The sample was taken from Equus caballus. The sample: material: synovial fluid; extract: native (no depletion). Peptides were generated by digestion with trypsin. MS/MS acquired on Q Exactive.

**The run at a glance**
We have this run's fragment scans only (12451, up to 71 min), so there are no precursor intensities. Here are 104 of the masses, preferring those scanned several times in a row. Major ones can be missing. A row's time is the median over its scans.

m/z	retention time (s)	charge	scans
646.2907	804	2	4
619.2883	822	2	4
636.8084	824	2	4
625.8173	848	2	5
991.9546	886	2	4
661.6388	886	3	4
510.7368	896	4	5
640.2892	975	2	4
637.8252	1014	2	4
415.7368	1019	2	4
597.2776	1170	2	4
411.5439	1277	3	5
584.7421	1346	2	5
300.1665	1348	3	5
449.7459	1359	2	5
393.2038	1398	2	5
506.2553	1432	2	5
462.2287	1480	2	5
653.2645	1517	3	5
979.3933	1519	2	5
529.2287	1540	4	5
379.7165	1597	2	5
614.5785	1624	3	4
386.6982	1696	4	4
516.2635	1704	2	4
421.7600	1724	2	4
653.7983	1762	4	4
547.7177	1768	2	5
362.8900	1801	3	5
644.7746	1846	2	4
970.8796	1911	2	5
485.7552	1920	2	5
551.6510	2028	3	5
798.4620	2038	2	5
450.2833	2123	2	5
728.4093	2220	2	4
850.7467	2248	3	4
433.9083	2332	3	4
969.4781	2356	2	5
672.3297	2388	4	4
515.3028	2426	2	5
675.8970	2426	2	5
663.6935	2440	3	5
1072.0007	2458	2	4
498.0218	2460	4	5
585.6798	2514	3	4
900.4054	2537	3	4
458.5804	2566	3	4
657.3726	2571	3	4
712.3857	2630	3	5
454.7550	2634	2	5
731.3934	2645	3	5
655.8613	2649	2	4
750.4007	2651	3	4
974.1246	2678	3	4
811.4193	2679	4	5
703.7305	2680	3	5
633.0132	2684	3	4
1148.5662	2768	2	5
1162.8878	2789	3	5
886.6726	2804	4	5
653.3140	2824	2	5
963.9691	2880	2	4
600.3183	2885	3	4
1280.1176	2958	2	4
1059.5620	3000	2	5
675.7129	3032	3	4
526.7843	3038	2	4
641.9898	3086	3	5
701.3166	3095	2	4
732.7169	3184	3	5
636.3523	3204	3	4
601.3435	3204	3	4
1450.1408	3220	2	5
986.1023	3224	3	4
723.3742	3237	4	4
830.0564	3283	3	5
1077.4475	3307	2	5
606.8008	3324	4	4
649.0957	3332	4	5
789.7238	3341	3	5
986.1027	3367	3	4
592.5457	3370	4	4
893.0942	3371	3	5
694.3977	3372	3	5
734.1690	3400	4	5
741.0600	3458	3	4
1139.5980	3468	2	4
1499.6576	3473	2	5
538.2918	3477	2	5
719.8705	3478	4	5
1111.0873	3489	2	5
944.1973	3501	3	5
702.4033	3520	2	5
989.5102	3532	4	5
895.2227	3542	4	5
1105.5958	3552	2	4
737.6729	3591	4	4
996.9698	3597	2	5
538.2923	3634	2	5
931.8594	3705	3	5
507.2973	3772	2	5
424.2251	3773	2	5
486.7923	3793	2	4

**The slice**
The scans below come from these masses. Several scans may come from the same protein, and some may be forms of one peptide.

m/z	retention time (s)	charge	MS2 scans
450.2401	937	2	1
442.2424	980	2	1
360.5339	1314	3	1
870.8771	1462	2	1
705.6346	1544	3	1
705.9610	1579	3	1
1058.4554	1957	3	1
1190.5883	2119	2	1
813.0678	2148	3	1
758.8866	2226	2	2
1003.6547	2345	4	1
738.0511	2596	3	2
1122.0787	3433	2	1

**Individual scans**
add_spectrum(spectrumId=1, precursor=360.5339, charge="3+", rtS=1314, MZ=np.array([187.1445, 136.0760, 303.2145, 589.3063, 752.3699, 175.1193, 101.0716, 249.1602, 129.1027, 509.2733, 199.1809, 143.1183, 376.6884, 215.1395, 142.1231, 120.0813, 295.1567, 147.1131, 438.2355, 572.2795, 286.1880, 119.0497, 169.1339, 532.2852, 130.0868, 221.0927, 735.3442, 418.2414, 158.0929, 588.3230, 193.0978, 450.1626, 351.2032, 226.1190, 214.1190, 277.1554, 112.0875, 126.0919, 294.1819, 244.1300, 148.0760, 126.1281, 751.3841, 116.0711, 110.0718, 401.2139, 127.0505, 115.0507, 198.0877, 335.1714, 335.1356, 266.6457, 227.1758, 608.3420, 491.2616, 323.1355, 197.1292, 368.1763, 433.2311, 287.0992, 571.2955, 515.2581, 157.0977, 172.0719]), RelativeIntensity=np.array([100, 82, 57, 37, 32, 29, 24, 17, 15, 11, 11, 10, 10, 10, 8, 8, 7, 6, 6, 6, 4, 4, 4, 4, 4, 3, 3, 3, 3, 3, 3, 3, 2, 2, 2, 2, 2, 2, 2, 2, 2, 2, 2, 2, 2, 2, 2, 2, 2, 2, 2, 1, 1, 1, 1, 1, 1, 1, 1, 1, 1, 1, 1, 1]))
Peptide call: TLIYGNDKR (confidence 0.40); else TLIYGDNKR (confidence 0.35); else none of these (confidence 0.25)
These differ by one swap of neighbours.
Explained peaks, assuming the first: y1+ (175.12); y2+ (303.21); y3+ (418.24); y4+ (532.29); y4++ (266.65); y5+ (589.31); y5++ (295.16); y6+ (752.37); y6++ (376.69); y7++ (433.23); b2+ (215.14); y1-NH3+ (158.09); y2-NH3+ (286.19); y3-NH3+ (401.21); y4-NH3+ (515.26); y5-H2O+ (571.30); y5-NH3+ (572.28); y6-NH3+ (735.34); y6-NH3++ (368.18); b2-H2O+ (197.13); a2+ (187.14); int GN (172.07); int YG-CO (193.10); int LI-CO (199.18); int YG (221.09); int LI (227.18); int DK (244.13); int IY-CO (249.16); int IY (277.16); int GND (287.10); int YGN (335.14); int YGND (450.16); imm(R-NH3) (112.09); imm(Y) (136.08)

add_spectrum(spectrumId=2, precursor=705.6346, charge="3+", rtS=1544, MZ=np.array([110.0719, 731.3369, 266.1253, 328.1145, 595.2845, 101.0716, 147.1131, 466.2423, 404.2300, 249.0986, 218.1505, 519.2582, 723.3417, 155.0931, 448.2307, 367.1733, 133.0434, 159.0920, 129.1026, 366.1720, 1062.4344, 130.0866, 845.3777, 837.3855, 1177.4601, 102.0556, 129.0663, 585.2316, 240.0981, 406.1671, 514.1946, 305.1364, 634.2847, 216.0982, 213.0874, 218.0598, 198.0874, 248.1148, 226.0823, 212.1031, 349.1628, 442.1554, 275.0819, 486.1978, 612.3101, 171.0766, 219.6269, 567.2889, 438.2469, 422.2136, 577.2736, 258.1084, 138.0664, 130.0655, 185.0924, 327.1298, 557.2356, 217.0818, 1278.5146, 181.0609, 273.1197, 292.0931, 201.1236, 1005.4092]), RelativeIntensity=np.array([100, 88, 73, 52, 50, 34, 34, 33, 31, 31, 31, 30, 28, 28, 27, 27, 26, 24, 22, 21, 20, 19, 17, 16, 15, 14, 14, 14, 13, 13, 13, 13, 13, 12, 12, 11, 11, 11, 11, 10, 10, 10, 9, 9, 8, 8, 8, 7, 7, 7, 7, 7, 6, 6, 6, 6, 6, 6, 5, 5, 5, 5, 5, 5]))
Peptide call: HQTVEQNTDGC[Carbamidomethyl]NPDDWAK (confidence 0.99)
From: a variant or close relative of Serotransferrin (TF, P27425)
Explained peaks: y1+ (147.11); y2+ (218.15); y3+ (404.23); y4+ (519.26); y5+ (634.28); y6+ (731.34); y6++ (366.17); y7+ (845.38); y8+ (1005.41); y9+ (1062.43); y10+ (1177.46); y11+ (1278.51); b2+ (266.13); b3+ (367.17); b4+ (466.24); b5+ (595.28); b6+ (723.34); b7+ (837.39); y1-H2O+ (129.10); y1-NH3+ (130.09); y2-NH3+ (201.12); b2-H2O+ (248.11); b2-NH3+ (249.10); b3-H2O+ (349.16); b4-H2O+ (448.23); b5-H2O+ (577.27); a4+ (438.25); a5+ (567.29); int PD-CO (185.09); int NT-H2O (198.09); int NP (212.10); int PD (213.09); int NT (216.10); int TD (217.08); int GC[Carbamidomethyl] (218.06); int EQ-H2O (240.10); int EQ (258.11); int C[Carbamidomethyl]N (275.08); int NPD (327.13); int PDD (328.11); int NPDD (442.16); int PDDW (514.19); int PDDWA (585.23); imm(Q) (101.07); imm(E) (102.06); imm(H) (110.07); imm(C(cam)) (133.04); imm(W) (159.09)

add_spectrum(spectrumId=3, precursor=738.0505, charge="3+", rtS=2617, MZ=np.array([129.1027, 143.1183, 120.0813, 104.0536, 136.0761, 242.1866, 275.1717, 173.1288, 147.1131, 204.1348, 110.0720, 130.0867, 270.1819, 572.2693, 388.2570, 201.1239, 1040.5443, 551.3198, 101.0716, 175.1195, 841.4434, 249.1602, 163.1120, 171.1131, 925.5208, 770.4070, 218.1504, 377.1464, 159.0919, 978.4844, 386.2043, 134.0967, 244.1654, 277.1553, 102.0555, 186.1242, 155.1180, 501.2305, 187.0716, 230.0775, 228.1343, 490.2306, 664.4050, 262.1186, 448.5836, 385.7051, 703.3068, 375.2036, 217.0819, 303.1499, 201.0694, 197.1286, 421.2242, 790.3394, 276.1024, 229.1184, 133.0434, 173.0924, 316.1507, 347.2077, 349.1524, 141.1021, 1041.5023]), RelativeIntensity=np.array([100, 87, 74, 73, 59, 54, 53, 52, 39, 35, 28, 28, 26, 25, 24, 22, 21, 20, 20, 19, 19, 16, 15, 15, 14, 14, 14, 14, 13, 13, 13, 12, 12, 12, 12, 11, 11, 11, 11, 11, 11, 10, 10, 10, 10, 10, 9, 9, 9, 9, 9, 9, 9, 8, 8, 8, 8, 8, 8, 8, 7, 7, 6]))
Peptide call: [Carbamidomethyl]-IVKGEADAMSLDGGFIYIAGK (confidence 0.90)
From: Serotransferrin (TF, P27425)
Explained peaks: y1+ (147.11); y2+ (204.13); y3+ (275.17); y4+ (388.26); y5+ (551.32); y6+ (664.41); y9+ (925.52); y10+ (1040.54); b1+ (171.11); b2+ (270.18); b7+ (770.41); b7++ (385.71); b8+ (841.44); b8++ (421.22); y1-H2O+ (129.10); y1-NH3+ (130.09); y2-H2O+ (186.12); b10-H2O+ (1041.50); a1+ (143.12); a2+ (242.19); int SL-CO (173.13); int GE (187.07); int SL (201.12); int LD (229.12); int DGG (230.08); int IY-CO (249.16); int GGF (262.12); int IY (277.16); int SLD (316.15); int GGFI (375.20); int DGGF (377.15); int KGEA (386.20); imm(E) (102.06); imm(M) (104.05); imm(F) (120.08); imm(Y) (136.08)

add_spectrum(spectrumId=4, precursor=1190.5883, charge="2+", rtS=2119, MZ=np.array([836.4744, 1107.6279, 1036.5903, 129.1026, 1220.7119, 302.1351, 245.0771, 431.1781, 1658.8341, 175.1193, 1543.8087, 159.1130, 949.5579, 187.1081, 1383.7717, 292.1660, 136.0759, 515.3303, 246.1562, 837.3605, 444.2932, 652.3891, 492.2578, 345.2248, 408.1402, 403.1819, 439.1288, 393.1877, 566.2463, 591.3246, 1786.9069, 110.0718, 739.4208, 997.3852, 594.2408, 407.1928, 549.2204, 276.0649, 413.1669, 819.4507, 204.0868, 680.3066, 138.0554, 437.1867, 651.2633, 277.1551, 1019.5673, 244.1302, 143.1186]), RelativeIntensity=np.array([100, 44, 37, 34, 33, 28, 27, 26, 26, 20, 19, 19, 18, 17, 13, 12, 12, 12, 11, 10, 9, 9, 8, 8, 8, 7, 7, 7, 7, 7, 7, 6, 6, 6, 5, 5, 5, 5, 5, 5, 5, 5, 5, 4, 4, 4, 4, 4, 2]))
Peptide call: SVDEYKDC[Carbamidomethyl]YLASIPSHAVVAR (confidence 0.99)
From: Serotransferrin (TF, P27425)
Explained peaks: y1+ (175.12); y2+ (246.16); y3+ (345.22); y4+ (444.29); y5+ (515.33); y6+ (652.39); y7+ (739.42); y8+ (836.47); y9+ (949.56); y10+ (1036.59); y11+ (1107.63); y12+ (1220.71); y13+ (1383.77); y14+ (1543.81); y15+ (1658.83); b2+ (187.11); b3+ (302.14); b4+ (431.18); b5+ (594.24); b7+ (837.36); b8+ (997.39); y8-NH3+ (819.45); y10-NH3+ (1019.57); b4-H2O+ (413.17); a2+ (159.11); a4+ (403.18); a5+ (566.25); int KD (244.13); int DE (245.08); int DC[Carbamidomethyl] (276.06); int YL (277.16); int YK (292.17); int PSHA (393.19); int YKD (407.19); int DEY (408.14); int C[Carbamidomethyl]YL (437.19); int DC[Carbamidomethyl]Y (439.13); int PSHAV (492.26); int PSHAVV (591.32); imm(H) (110.07); imm(Y) (136.08)

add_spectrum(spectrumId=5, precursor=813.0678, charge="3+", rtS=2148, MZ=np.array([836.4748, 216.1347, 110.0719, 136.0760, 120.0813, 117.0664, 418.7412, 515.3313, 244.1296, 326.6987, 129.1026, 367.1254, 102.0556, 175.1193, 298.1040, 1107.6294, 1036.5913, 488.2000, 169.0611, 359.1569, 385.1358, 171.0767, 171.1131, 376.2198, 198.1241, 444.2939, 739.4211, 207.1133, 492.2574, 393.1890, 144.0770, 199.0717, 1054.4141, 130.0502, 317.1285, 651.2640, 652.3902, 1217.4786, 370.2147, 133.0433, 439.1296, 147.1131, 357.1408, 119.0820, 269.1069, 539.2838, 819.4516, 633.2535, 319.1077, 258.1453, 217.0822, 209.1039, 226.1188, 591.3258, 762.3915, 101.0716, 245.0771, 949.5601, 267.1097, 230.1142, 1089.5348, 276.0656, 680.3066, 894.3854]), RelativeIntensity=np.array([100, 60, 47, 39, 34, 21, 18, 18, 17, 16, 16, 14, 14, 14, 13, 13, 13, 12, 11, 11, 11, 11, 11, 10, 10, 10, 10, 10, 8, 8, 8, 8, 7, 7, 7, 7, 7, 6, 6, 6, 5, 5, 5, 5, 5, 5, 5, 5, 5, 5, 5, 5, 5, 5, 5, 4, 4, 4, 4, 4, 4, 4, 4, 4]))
Against scan 4, this peptide measures about 57.02 Da heavier. Shared peaks include scan 4's y4+, y5+, y6+, y7+, y8+, y9+, y10+ and y11+. Moved by the same mass: scan 4's b2+ to 244.13, b3+ to 359.16, b4+ to 488.20, b5+ to 651.26, b7+ to 894.39.
Peptide call: [Carbamidomethyl]-SVDEYKDC[Carbamidomethyl]YLASIPSHAVVAR (confidence 0.75); else none of these (confidence 0.25)
From: Serotransferrin (TF, P27425), if the peptide is right
Explained peaks: y1+ (175.12); y4+ (444.29); y5+ (515.33); y6+ (652.39); y6++ (326.70); y7+ (739.42); y7++ (370.21); y8+ (836.47); y8++ (418.74); y9+ (949.56); y10+ (1036.59); y11+ (1107.63); b2+ (244.13); b3+ (359.16); b4+ (488.20); b5+ (651.26); b7+ (894.39); b8+ (1054.41); b9+ (1217.48); y8-NH3+ (819.45); b2-H2O+ (226.12); b5-H2O+ (633.25); a1+ (117.07); a2+ (216.13); int AV (171.11); int HA (209.10); int DE-CO (217.08); int DE (245.08); int DC[Carbamidomethyl] (276.07); int PSHA (393.19); int DC[Carbamidomethyl]Y (439.13); int PSHAV (492.26); int PSHAVV (591.33); imm(E) (102.06); imm(H) (110.07); imm(C(cam)) (133.04); imm(Y) (136.08)

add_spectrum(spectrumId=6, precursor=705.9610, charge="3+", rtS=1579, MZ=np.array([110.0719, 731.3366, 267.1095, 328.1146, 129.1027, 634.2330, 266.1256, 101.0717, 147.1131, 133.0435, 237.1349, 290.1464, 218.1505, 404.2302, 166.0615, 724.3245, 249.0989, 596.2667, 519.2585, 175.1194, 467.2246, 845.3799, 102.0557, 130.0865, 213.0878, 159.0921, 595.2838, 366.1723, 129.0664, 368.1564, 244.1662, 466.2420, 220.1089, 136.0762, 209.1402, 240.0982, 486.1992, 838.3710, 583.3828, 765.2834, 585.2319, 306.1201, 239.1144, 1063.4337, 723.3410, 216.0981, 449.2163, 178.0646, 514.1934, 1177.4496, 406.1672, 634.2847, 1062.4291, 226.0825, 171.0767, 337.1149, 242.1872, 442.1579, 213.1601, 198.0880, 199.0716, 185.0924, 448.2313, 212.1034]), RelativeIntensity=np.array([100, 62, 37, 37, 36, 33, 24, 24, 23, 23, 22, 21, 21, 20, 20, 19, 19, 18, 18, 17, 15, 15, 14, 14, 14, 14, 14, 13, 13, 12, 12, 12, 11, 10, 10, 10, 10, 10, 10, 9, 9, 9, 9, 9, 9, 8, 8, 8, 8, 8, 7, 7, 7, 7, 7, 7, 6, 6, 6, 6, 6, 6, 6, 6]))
Compared with scan 2, the neutral mass is about 0.98 Da heavier. Recurring here: scan 2's y3+, y4+, y5+, y6+, y6++, y7+, y9+ and y10+. Moved by the same mass: scan 2's b2+ to 267.11, b3+ to 368.16, b4+ to 467.22, b5+ to 596.27, b6+ to 724.32.
Peptide call: HQ[Deamidated]TVEQNTDGC[Carbamidomethyl]NPDDWAK (confidence 0.50); else HQTVEQN[Deamidated]TDGC[Carbamidomethyl]NPDDWAK (confidence 0.25); else HQTVEQ[Deamidated]NTDGC[Carbamidomethyl]NPDDWAK (confidence 0.15)
These differ only in where the modification sits.
From: a variant or close relative of Serotransferrin (TF, P27425)
Explained peaks, assuming the first: y1+ (147.11); y2+ (218.15); y3+ (404.23); y4+ (519.26); y5+ (634.28); y6+ (731.34); y6++ (366.17); y7+ (845.38); y9+ (1062.43); y10+ (1177.45); b2+ (267.11); b3+ (368.16); b4+ (467.22); b5+ (596.27); b6+ (724.32); b7+ (838.37); y1-H2O+ (129.10); y1-NH3+ (130.09); b2-H2O+ (249.10); b4-H2O+ (449.22); a2+ (239.11); int PD-CO (185.09); int NT-H2O (198.09); int NP (212.10); int PD (213.09); int NT (216.10); int PDD (328.11); int NPDD (442.16); int PDDW (514.19); int PDDWA (585.23); imm(Q) (101.07); imm(E) (102.06); imm(H) (110.07); imm(C(cam)) (133.04); imm(W) (159.09); y9+ isotope (1063.43)

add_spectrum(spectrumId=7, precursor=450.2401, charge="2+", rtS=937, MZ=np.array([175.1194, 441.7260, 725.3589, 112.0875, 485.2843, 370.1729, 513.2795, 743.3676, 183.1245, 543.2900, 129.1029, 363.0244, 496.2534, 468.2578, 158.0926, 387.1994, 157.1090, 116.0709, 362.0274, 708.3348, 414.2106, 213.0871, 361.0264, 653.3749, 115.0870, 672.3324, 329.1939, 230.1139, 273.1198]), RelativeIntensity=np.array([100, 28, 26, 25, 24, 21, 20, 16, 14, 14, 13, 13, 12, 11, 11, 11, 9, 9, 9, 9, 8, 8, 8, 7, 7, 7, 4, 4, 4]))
Peptide call: RP[Oxidation]SGVPDR (confidence 0.75); else none of these (confidence 0.25)
From: a variant or close relative of Immmunoglobulin lambda light chain variable region (IGL, A0A0A1E6K4), if the peptide is right
Explained peaks: y1+ (175.12); y3+ (387.20); y5+ (543.29); y7+ (743.37); b4+ (414.21); b5+ (513.28); b7+ (725.36); y1-H2O+ (157.11); y1-NH3+ (158.09); y2-NH3+ (273.12); y3-NH3+ (370.17); y4-H2O+ (468.26); b5-NH3+ (496.25); b7-NH3+ (708.33); a3+ (329.19); a5+ (485.28); p-NH3++ (441.73); int PD (213.09); imm(R-NH3) (112.09)

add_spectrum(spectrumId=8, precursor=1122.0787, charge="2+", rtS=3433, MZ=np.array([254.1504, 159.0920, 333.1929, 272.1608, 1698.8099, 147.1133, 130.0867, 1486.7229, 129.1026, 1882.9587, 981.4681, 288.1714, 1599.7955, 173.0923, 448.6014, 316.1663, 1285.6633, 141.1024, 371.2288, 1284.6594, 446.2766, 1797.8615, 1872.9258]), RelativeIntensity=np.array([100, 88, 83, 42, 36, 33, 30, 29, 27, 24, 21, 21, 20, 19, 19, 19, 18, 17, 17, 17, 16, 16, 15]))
Peptide call: ATVVC[Carbamidomethyl]LISDFSPSGLEVIWK and a sodium ion in place of a proton (+21.982 Da), position not fixed by the fragments (confidence 0.90)
From: Immmunoglobulin lambda light chain variable region (IGL, A0A0A1E6K4)
Explained peaks: y1+ (147.11); y2+ (333.19); y3+ (446.28); y11+ (1284.66); y13+ (1486.72); y14+ (1599.80); y16+ (1872.93); b2+ (173.09); b3+ (272.16); b4+ (371.23); b16+ (1698.81); b17+ (1797.86); y1-H2O+ (129.10); y1-NH3+ (130.09); y2-NH3+ (316.17); b3-H2O+ (254.15); imm(W) (159.09); y11+ isotope (1285.66)

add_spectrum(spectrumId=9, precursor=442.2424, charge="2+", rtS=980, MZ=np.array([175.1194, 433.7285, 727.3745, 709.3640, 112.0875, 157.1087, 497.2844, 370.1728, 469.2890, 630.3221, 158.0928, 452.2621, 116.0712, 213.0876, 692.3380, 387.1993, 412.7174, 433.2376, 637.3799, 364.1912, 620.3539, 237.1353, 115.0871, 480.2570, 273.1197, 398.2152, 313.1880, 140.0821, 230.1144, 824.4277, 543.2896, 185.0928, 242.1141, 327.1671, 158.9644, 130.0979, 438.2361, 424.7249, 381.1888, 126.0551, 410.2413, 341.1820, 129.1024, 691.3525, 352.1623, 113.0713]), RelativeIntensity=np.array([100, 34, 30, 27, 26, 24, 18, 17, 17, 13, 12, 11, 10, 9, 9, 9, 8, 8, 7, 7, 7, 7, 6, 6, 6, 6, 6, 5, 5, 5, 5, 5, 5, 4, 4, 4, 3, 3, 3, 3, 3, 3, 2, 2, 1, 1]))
Peptide call: RPSGVPDR (confidence 0.99)
From: a variant or close relative of Immmunoglobulin lambda light chain variable region (IGL, A0A0A1E6K4)
Explained peaks: y1+ (175.12); y3+ (387.20); y5+ (543.29); y6+ (630.32); y7+ (727.37); y7++ (364.19); b4+ (398.22); b5+ (497.28); b7+ (709.36); y1-H2O+ (157.11); y1-NH3+ (158.09); y2-NH3+ (273.12); y3-NH3+ (370.17); b2-NH3+ (237.14); b4-NH3+ (381.19); b5-NH3+ (480.26); b7-H2O+ (691.35); b7-NH3+ (692.34); a5+ (469.29); p-H2O++ (433.24); p-NH3++ (433.73); int PS (185.09); int PD (213.09); int PSG (242.11); int PSGV (341.18); int PSGVP (438.24); imm(R-NH3) (112.09)

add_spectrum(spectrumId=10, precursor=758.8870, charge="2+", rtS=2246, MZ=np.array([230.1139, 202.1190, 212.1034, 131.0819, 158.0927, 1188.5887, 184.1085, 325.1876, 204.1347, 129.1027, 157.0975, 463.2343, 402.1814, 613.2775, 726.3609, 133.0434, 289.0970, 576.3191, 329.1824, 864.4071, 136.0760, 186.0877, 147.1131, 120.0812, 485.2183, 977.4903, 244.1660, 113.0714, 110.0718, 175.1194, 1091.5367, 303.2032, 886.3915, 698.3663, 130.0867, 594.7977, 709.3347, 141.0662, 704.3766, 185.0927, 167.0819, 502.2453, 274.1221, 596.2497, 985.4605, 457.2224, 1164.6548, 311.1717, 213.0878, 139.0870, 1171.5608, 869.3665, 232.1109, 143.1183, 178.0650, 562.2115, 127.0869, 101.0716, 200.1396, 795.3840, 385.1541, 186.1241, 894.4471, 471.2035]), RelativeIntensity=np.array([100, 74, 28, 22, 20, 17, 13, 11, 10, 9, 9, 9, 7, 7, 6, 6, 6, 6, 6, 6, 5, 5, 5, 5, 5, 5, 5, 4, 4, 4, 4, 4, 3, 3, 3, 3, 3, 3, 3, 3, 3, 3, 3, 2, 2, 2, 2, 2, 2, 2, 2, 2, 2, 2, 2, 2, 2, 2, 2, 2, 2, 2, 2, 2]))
Peptide call: [Carbamidomethyl]-TAVPNLC[Carbamidomethyl]QLC[Carbamidomethyl]VGK (confidence 0.70); else none of these (confidence 0.30)
From: Serotransferrin (TF, P27425), if the peptide is right
Explained peaks: y1+ (147.11); y2+ (204.13); y3+ (303.20); y4+ (463.23); y5+ (576.32); y6+ (704.38); y7+ (864.41); y8+ (977.49); y9+ (1091.54); y10+ (1188.59); y10++ (594.80); b2+ (230.11); b3+ (329.18); y1-H2O+ (129.10); y1-NH3+ (130.09); y2-H2O+ (186.12); y10-NH3+ (1171.56); b2-H2O+ (212.10); b3-H2O+ (311.17); b7-H2O+ (795.38); a1+ (131.08); a2+ (202.12); int VG (157.10); int LC[Carbamidomethyl] (274.12); int C[Carbamidomethyl]Q (289.10); int PNL (325.19); int LC[Carbamidomethyl]Q (402.18); int PNLC[Carbamidomethyl] (485.22); int C[Carbamidomethyl]QLC[Carbamidomethyl] (562.21); int PNLC[Carbamidomethyl]Q (613.28); int PNLC[Carbamidomethyl]QL (726.36); imm(Q) (101.07); imm(C(cam)) (133.04)

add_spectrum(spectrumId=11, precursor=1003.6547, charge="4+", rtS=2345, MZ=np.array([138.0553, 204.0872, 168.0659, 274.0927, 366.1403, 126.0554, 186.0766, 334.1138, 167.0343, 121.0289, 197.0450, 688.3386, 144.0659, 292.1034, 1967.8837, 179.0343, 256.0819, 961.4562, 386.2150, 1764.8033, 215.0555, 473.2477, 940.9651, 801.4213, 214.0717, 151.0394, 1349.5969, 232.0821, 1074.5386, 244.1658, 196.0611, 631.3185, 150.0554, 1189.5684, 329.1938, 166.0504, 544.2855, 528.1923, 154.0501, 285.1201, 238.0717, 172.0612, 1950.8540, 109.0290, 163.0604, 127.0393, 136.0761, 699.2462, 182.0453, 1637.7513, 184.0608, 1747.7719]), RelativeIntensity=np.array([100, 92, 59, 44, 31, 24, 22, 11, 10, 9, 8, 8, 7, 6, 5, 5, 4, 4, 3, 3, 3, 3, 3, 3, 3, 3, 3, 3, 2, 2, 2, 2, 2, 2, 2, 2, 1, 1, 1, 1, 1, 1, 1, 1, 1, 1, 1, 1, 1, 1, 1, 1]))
Peptide call: N[Glycan:HexNAc5Hex4NeuAc2]STLC[Carbamidomethyl]DLC[Carbamidomethyl]IGSASGPGR via the M+1 peak (confidence 0.90)
From: Serotransferrin (TF, P27425) (or a close relative)
Explained peaks: y3+ (329.19); y4+ (386.22); y5+ (473.25); y6+ (544.29); y7+ (631.32); y8+ (688.34); y9+ (801.42); y10+ (961.46); y11+ (1074.54); y12+ (1189.57); y13+ (1349.60); b3-H2O+ (285.12); oxonium HexNAc fragment (138.06); oxonium HexNAc fragment (144.07); oxonium HexNAc-2H2O (168.07); oxonium HexNAc-H2O (186.08); oxonium HexNAc (204.09); oxonium NeuAc-H2O (274.09); oxonium NeuAc (292.10); oxonium HexHexNAc (366.14); oxonium Hex2HexNAc (528.19); Y0+ (1764.80); Y1+ (1967.88)

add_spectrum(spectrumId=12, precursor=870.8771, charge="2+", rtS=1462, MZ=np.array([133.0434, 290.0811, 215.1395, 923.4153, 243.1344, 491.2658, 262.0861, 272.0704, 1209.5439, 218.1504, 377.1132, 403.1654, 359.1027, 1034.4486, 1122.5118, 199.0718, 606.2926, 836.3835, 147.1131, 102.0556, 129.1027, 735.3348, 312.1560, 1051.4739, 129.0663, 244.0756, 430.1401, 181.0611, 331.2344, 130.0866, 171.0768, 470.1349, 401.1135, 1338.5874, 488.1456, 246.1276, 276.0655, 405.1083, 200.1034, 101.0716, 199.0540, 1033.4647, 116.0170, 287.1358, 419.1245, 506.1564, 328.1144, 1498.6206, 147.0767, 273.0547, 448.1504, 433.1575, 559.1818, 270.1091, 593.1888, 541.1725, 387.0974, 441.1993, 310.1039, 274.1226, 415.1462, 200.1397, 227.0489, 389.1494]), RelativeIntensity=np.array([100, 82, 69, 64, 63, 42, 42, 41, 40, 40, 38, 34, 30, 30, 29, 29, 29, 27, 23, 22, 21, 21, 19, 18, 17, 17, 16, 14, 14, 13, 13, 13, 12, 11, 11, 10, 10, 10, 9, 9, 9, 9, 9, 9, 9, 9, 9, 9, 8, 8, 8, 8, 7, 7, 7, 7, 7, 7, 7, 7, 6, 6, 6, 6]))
Peptide call: IEC[Carbamidomethyl]ESAQSTEDC[Carbamidomethyl]IAK (confidence 0.99)
From: Serotransferrin (TF, P27425)
Explained peaks: y1+ (147.11); y2+ (218.15); y3+ (331.23); y4+ (491.27); y5+ (606.29); y6+ (735.33); y7+ (836.38); y8+ (923.42); y9+ (1051.47); y10+ (1122.51); y11+ (1209.54); y12+ (1338.59); y13+ (1498.62); b2+ (243.13); b3+ (403.17); y1-H2O+ (129.10); y1-NH3+ (130.09); y2-H2O+ (200.14); y9-H2O+ (1033.46); y9-NH3+ (1034.45); a2+ (215.14); int AQ (200.10); int C[Carbamidomethyl]I-CO (246.13); int EC[Carbamidomethyl]-CO (262.09); int EC[Carbamidomethyl]-H2O (272.07); int C[Carbamidomethyl]I (274.12); int DC[Carbamidomethyl] (276.07); int SAQ (287.14); int EC[Carbamidomethyl] (290.08); int C[Carbamidomethyl]ES-H2O (359.10); int C[Carbamidomethyl]ES (377.11); int EDC[Carbamidomethyl]-H2O (387.10); int DC[Carbamidomethyl]I (389.15); int EC[Carbamidomethyl]E-H2O (401.11); int EDC[Carbamidomethyl] (405.11); int EC[Carbamidomethyl]E (419.12); int STED (433.16); int C[Carbamidomethyl]ESA (448.15); int EC[Carbamidomethyl]ES (506.16); imm(Q) (101.07); imm(E) (102.06); imm(C(cam)) (133.04)

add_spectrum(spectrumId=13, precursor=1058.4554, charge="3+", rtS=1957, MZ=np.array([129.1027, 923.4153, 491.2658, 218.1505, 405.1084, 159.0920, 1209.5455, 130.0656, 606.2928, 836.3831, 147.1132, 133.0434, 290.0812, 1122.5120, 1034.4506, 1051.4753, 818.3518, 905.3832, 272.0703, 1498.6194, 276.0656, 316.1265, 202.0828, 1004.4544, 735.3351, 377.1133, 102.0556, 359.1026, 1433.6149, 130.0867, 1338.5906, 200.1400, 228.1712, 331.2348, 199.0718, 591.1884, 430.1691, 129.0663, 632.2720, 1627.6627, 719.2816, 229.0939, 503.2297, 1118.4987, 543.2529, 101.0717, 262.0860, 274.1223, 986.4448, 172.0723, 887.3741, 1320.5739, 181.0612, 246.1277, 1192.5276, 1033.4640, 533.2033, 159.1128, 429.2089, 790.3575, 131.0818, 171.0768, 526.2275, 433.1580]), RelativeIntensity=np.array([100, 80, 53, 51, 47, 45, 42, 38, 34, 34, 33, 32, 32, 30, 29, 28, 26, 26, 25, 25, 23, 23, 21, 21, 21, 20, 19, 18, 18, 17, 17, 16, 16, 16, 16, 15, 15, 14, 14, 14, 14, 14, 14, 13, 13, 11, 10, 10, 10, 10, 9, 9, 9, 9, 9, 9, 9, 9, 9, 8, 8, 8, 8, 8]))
Relative to scan 12, this peptide measures about 1432.60 Da heavier. Recurring here: that scan's y6+, y7+, y8+, y9+, y10+, y11+, y12+ and y13+.
Peptide call: VKC[Carbamidomethyl]DEWSVNSGGNIEC[Carbamidomethyl]ESAQSTEDC[Carbamidomethyl]IAK (confidence 0.99)
From: Serotransferrin (TF, P27425)
Explained peaks: y1+ (147.11); y2+ (218.15); y3+ (331.23); y4+ (491.27); y5+ (606.29); y6+ (735.34); y7+ (836.38); y8+ (923.42); y9+ (1051.48); y10+ (1122.51); y11+ (1209.55); y12+ (1338.59); y13+ (1498.62); y14+ (1627.66); b2+ (228.17); b4+ (503.23); b5+ (632.27); b6+ (818.35); b7+ (905.38); b8+ (1004.45); b9+ (1118.50); b13+ (1433.61); y1-H2O+ (129.10); y1-NH3+ (130.09); y2-H2O+ (200.14); y9-H2O+ (1033.46); y9-NH3+ (1034.45); y11-NH3+ (1192.53); y12-H2O+ (1320.57); b7-H2O+ (887.37); b8-H2O+ (986.44); a6+ (790.36); int GN (172.07); int NS (202.08); int GGN (229.09); int C[Carbamidomethyl]I-CO (246.13); int EC[Carbamidomethyl]-CO (262.09); int EC[Carbamidomethyl]-H2O (272.07); int C[Carbamidomethyl]I (274.12); int C[Carbamidomethyl]D (276.07); int EC[Carbamidomethyl] (290.08); int NSGG (316.13); int C[Carbamidomethyl]ES-H2O (359.10); int C[Carbamidomethyl]ES (377.11); int C[Carbamidomethyl]DE (405.11); int STED (433.16); int KC[Carbamidomethyl]DE (533.20); int C[Carbamidomethyl]DEW (591.19); imm(Q) (101.07); imm(E) (102.06); imm(C(cam)) (133.04); imm(W) (159.09)

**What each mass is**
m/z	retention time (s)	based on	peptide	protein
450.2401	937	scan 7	RP[Oxidation]SGVPDR (uncertain)	a variant or close relative of IGL, if the peptide is right
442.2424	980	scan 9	RPSGVPDR	a variant or close relative of IGL
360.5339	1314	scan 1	TLIYGNDKR (only a guess)	-
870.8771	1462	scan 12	IEC[Carbamidomethyl]ESAQSTEDC[Carbamidomethyl]IAK	TF
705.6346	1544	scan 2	HQTVEQNTDGC[Carbamidomethyl]NPDDWAK	a variant or close relative of TF
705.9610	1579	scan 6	HQ[Deamidated]TVEQNTDGC[Carbamidomethyl]NPDDWAK (site uncertain)	a variant or close relative of TF
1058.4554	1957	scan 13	VKC[Carbamidomethyl]DEWSVNSGGNIEC[Carbamidomethyl]ESAQSTEDC[Carbamidomethyl]IAK	TF
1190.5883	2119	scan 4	SVDEYKDC[Carbamidomethyl]YLASIPSHAVVAR	TF
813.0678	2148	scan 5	[Carbamidomethyl]-SVDEYKDC[Carbamidomethyl]YLASIPSHAVVAR (uncertain)	TF, if the peptide is right
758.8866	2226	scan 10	[Carbamidomethyl]-TAVPNLC[Carbamidomethyl]QLC[Carbamidomethyl]VGK (uncertain)	TF, if the peptide is right
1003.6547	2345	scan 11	N[Glycan:HexNAc5Hex4NeuAc2]STLC[Carbamidomethyl]DLC[Carbamidomethyl]IGSASGPGR via the M+1 peak	TF (or a close relative)
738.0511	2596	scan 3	[Carbamidomethyl]-IVKGEADAMSLDGGFIYIAGK	TF
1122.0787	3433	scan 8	ATVVC[Carbamidomethyl]LISDFSPSGLEVIWK + a sodium ion in place of a proton (+21.982 Da) (site open)	IGL

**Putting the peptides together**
- Scans 2, 3, 4, 6, 11, 12 and 13: 6 peptides of Serotransferrin (TF, P27425) or of its close relatives. Scans 5 and 10 may belong here too.
- Scans 8 and 9: 2 peptides of Immmunoglobulin lambda light chain variable region (IGL, A0A0A1E6K4) or of its close relatives. Scan 7 may belong here too.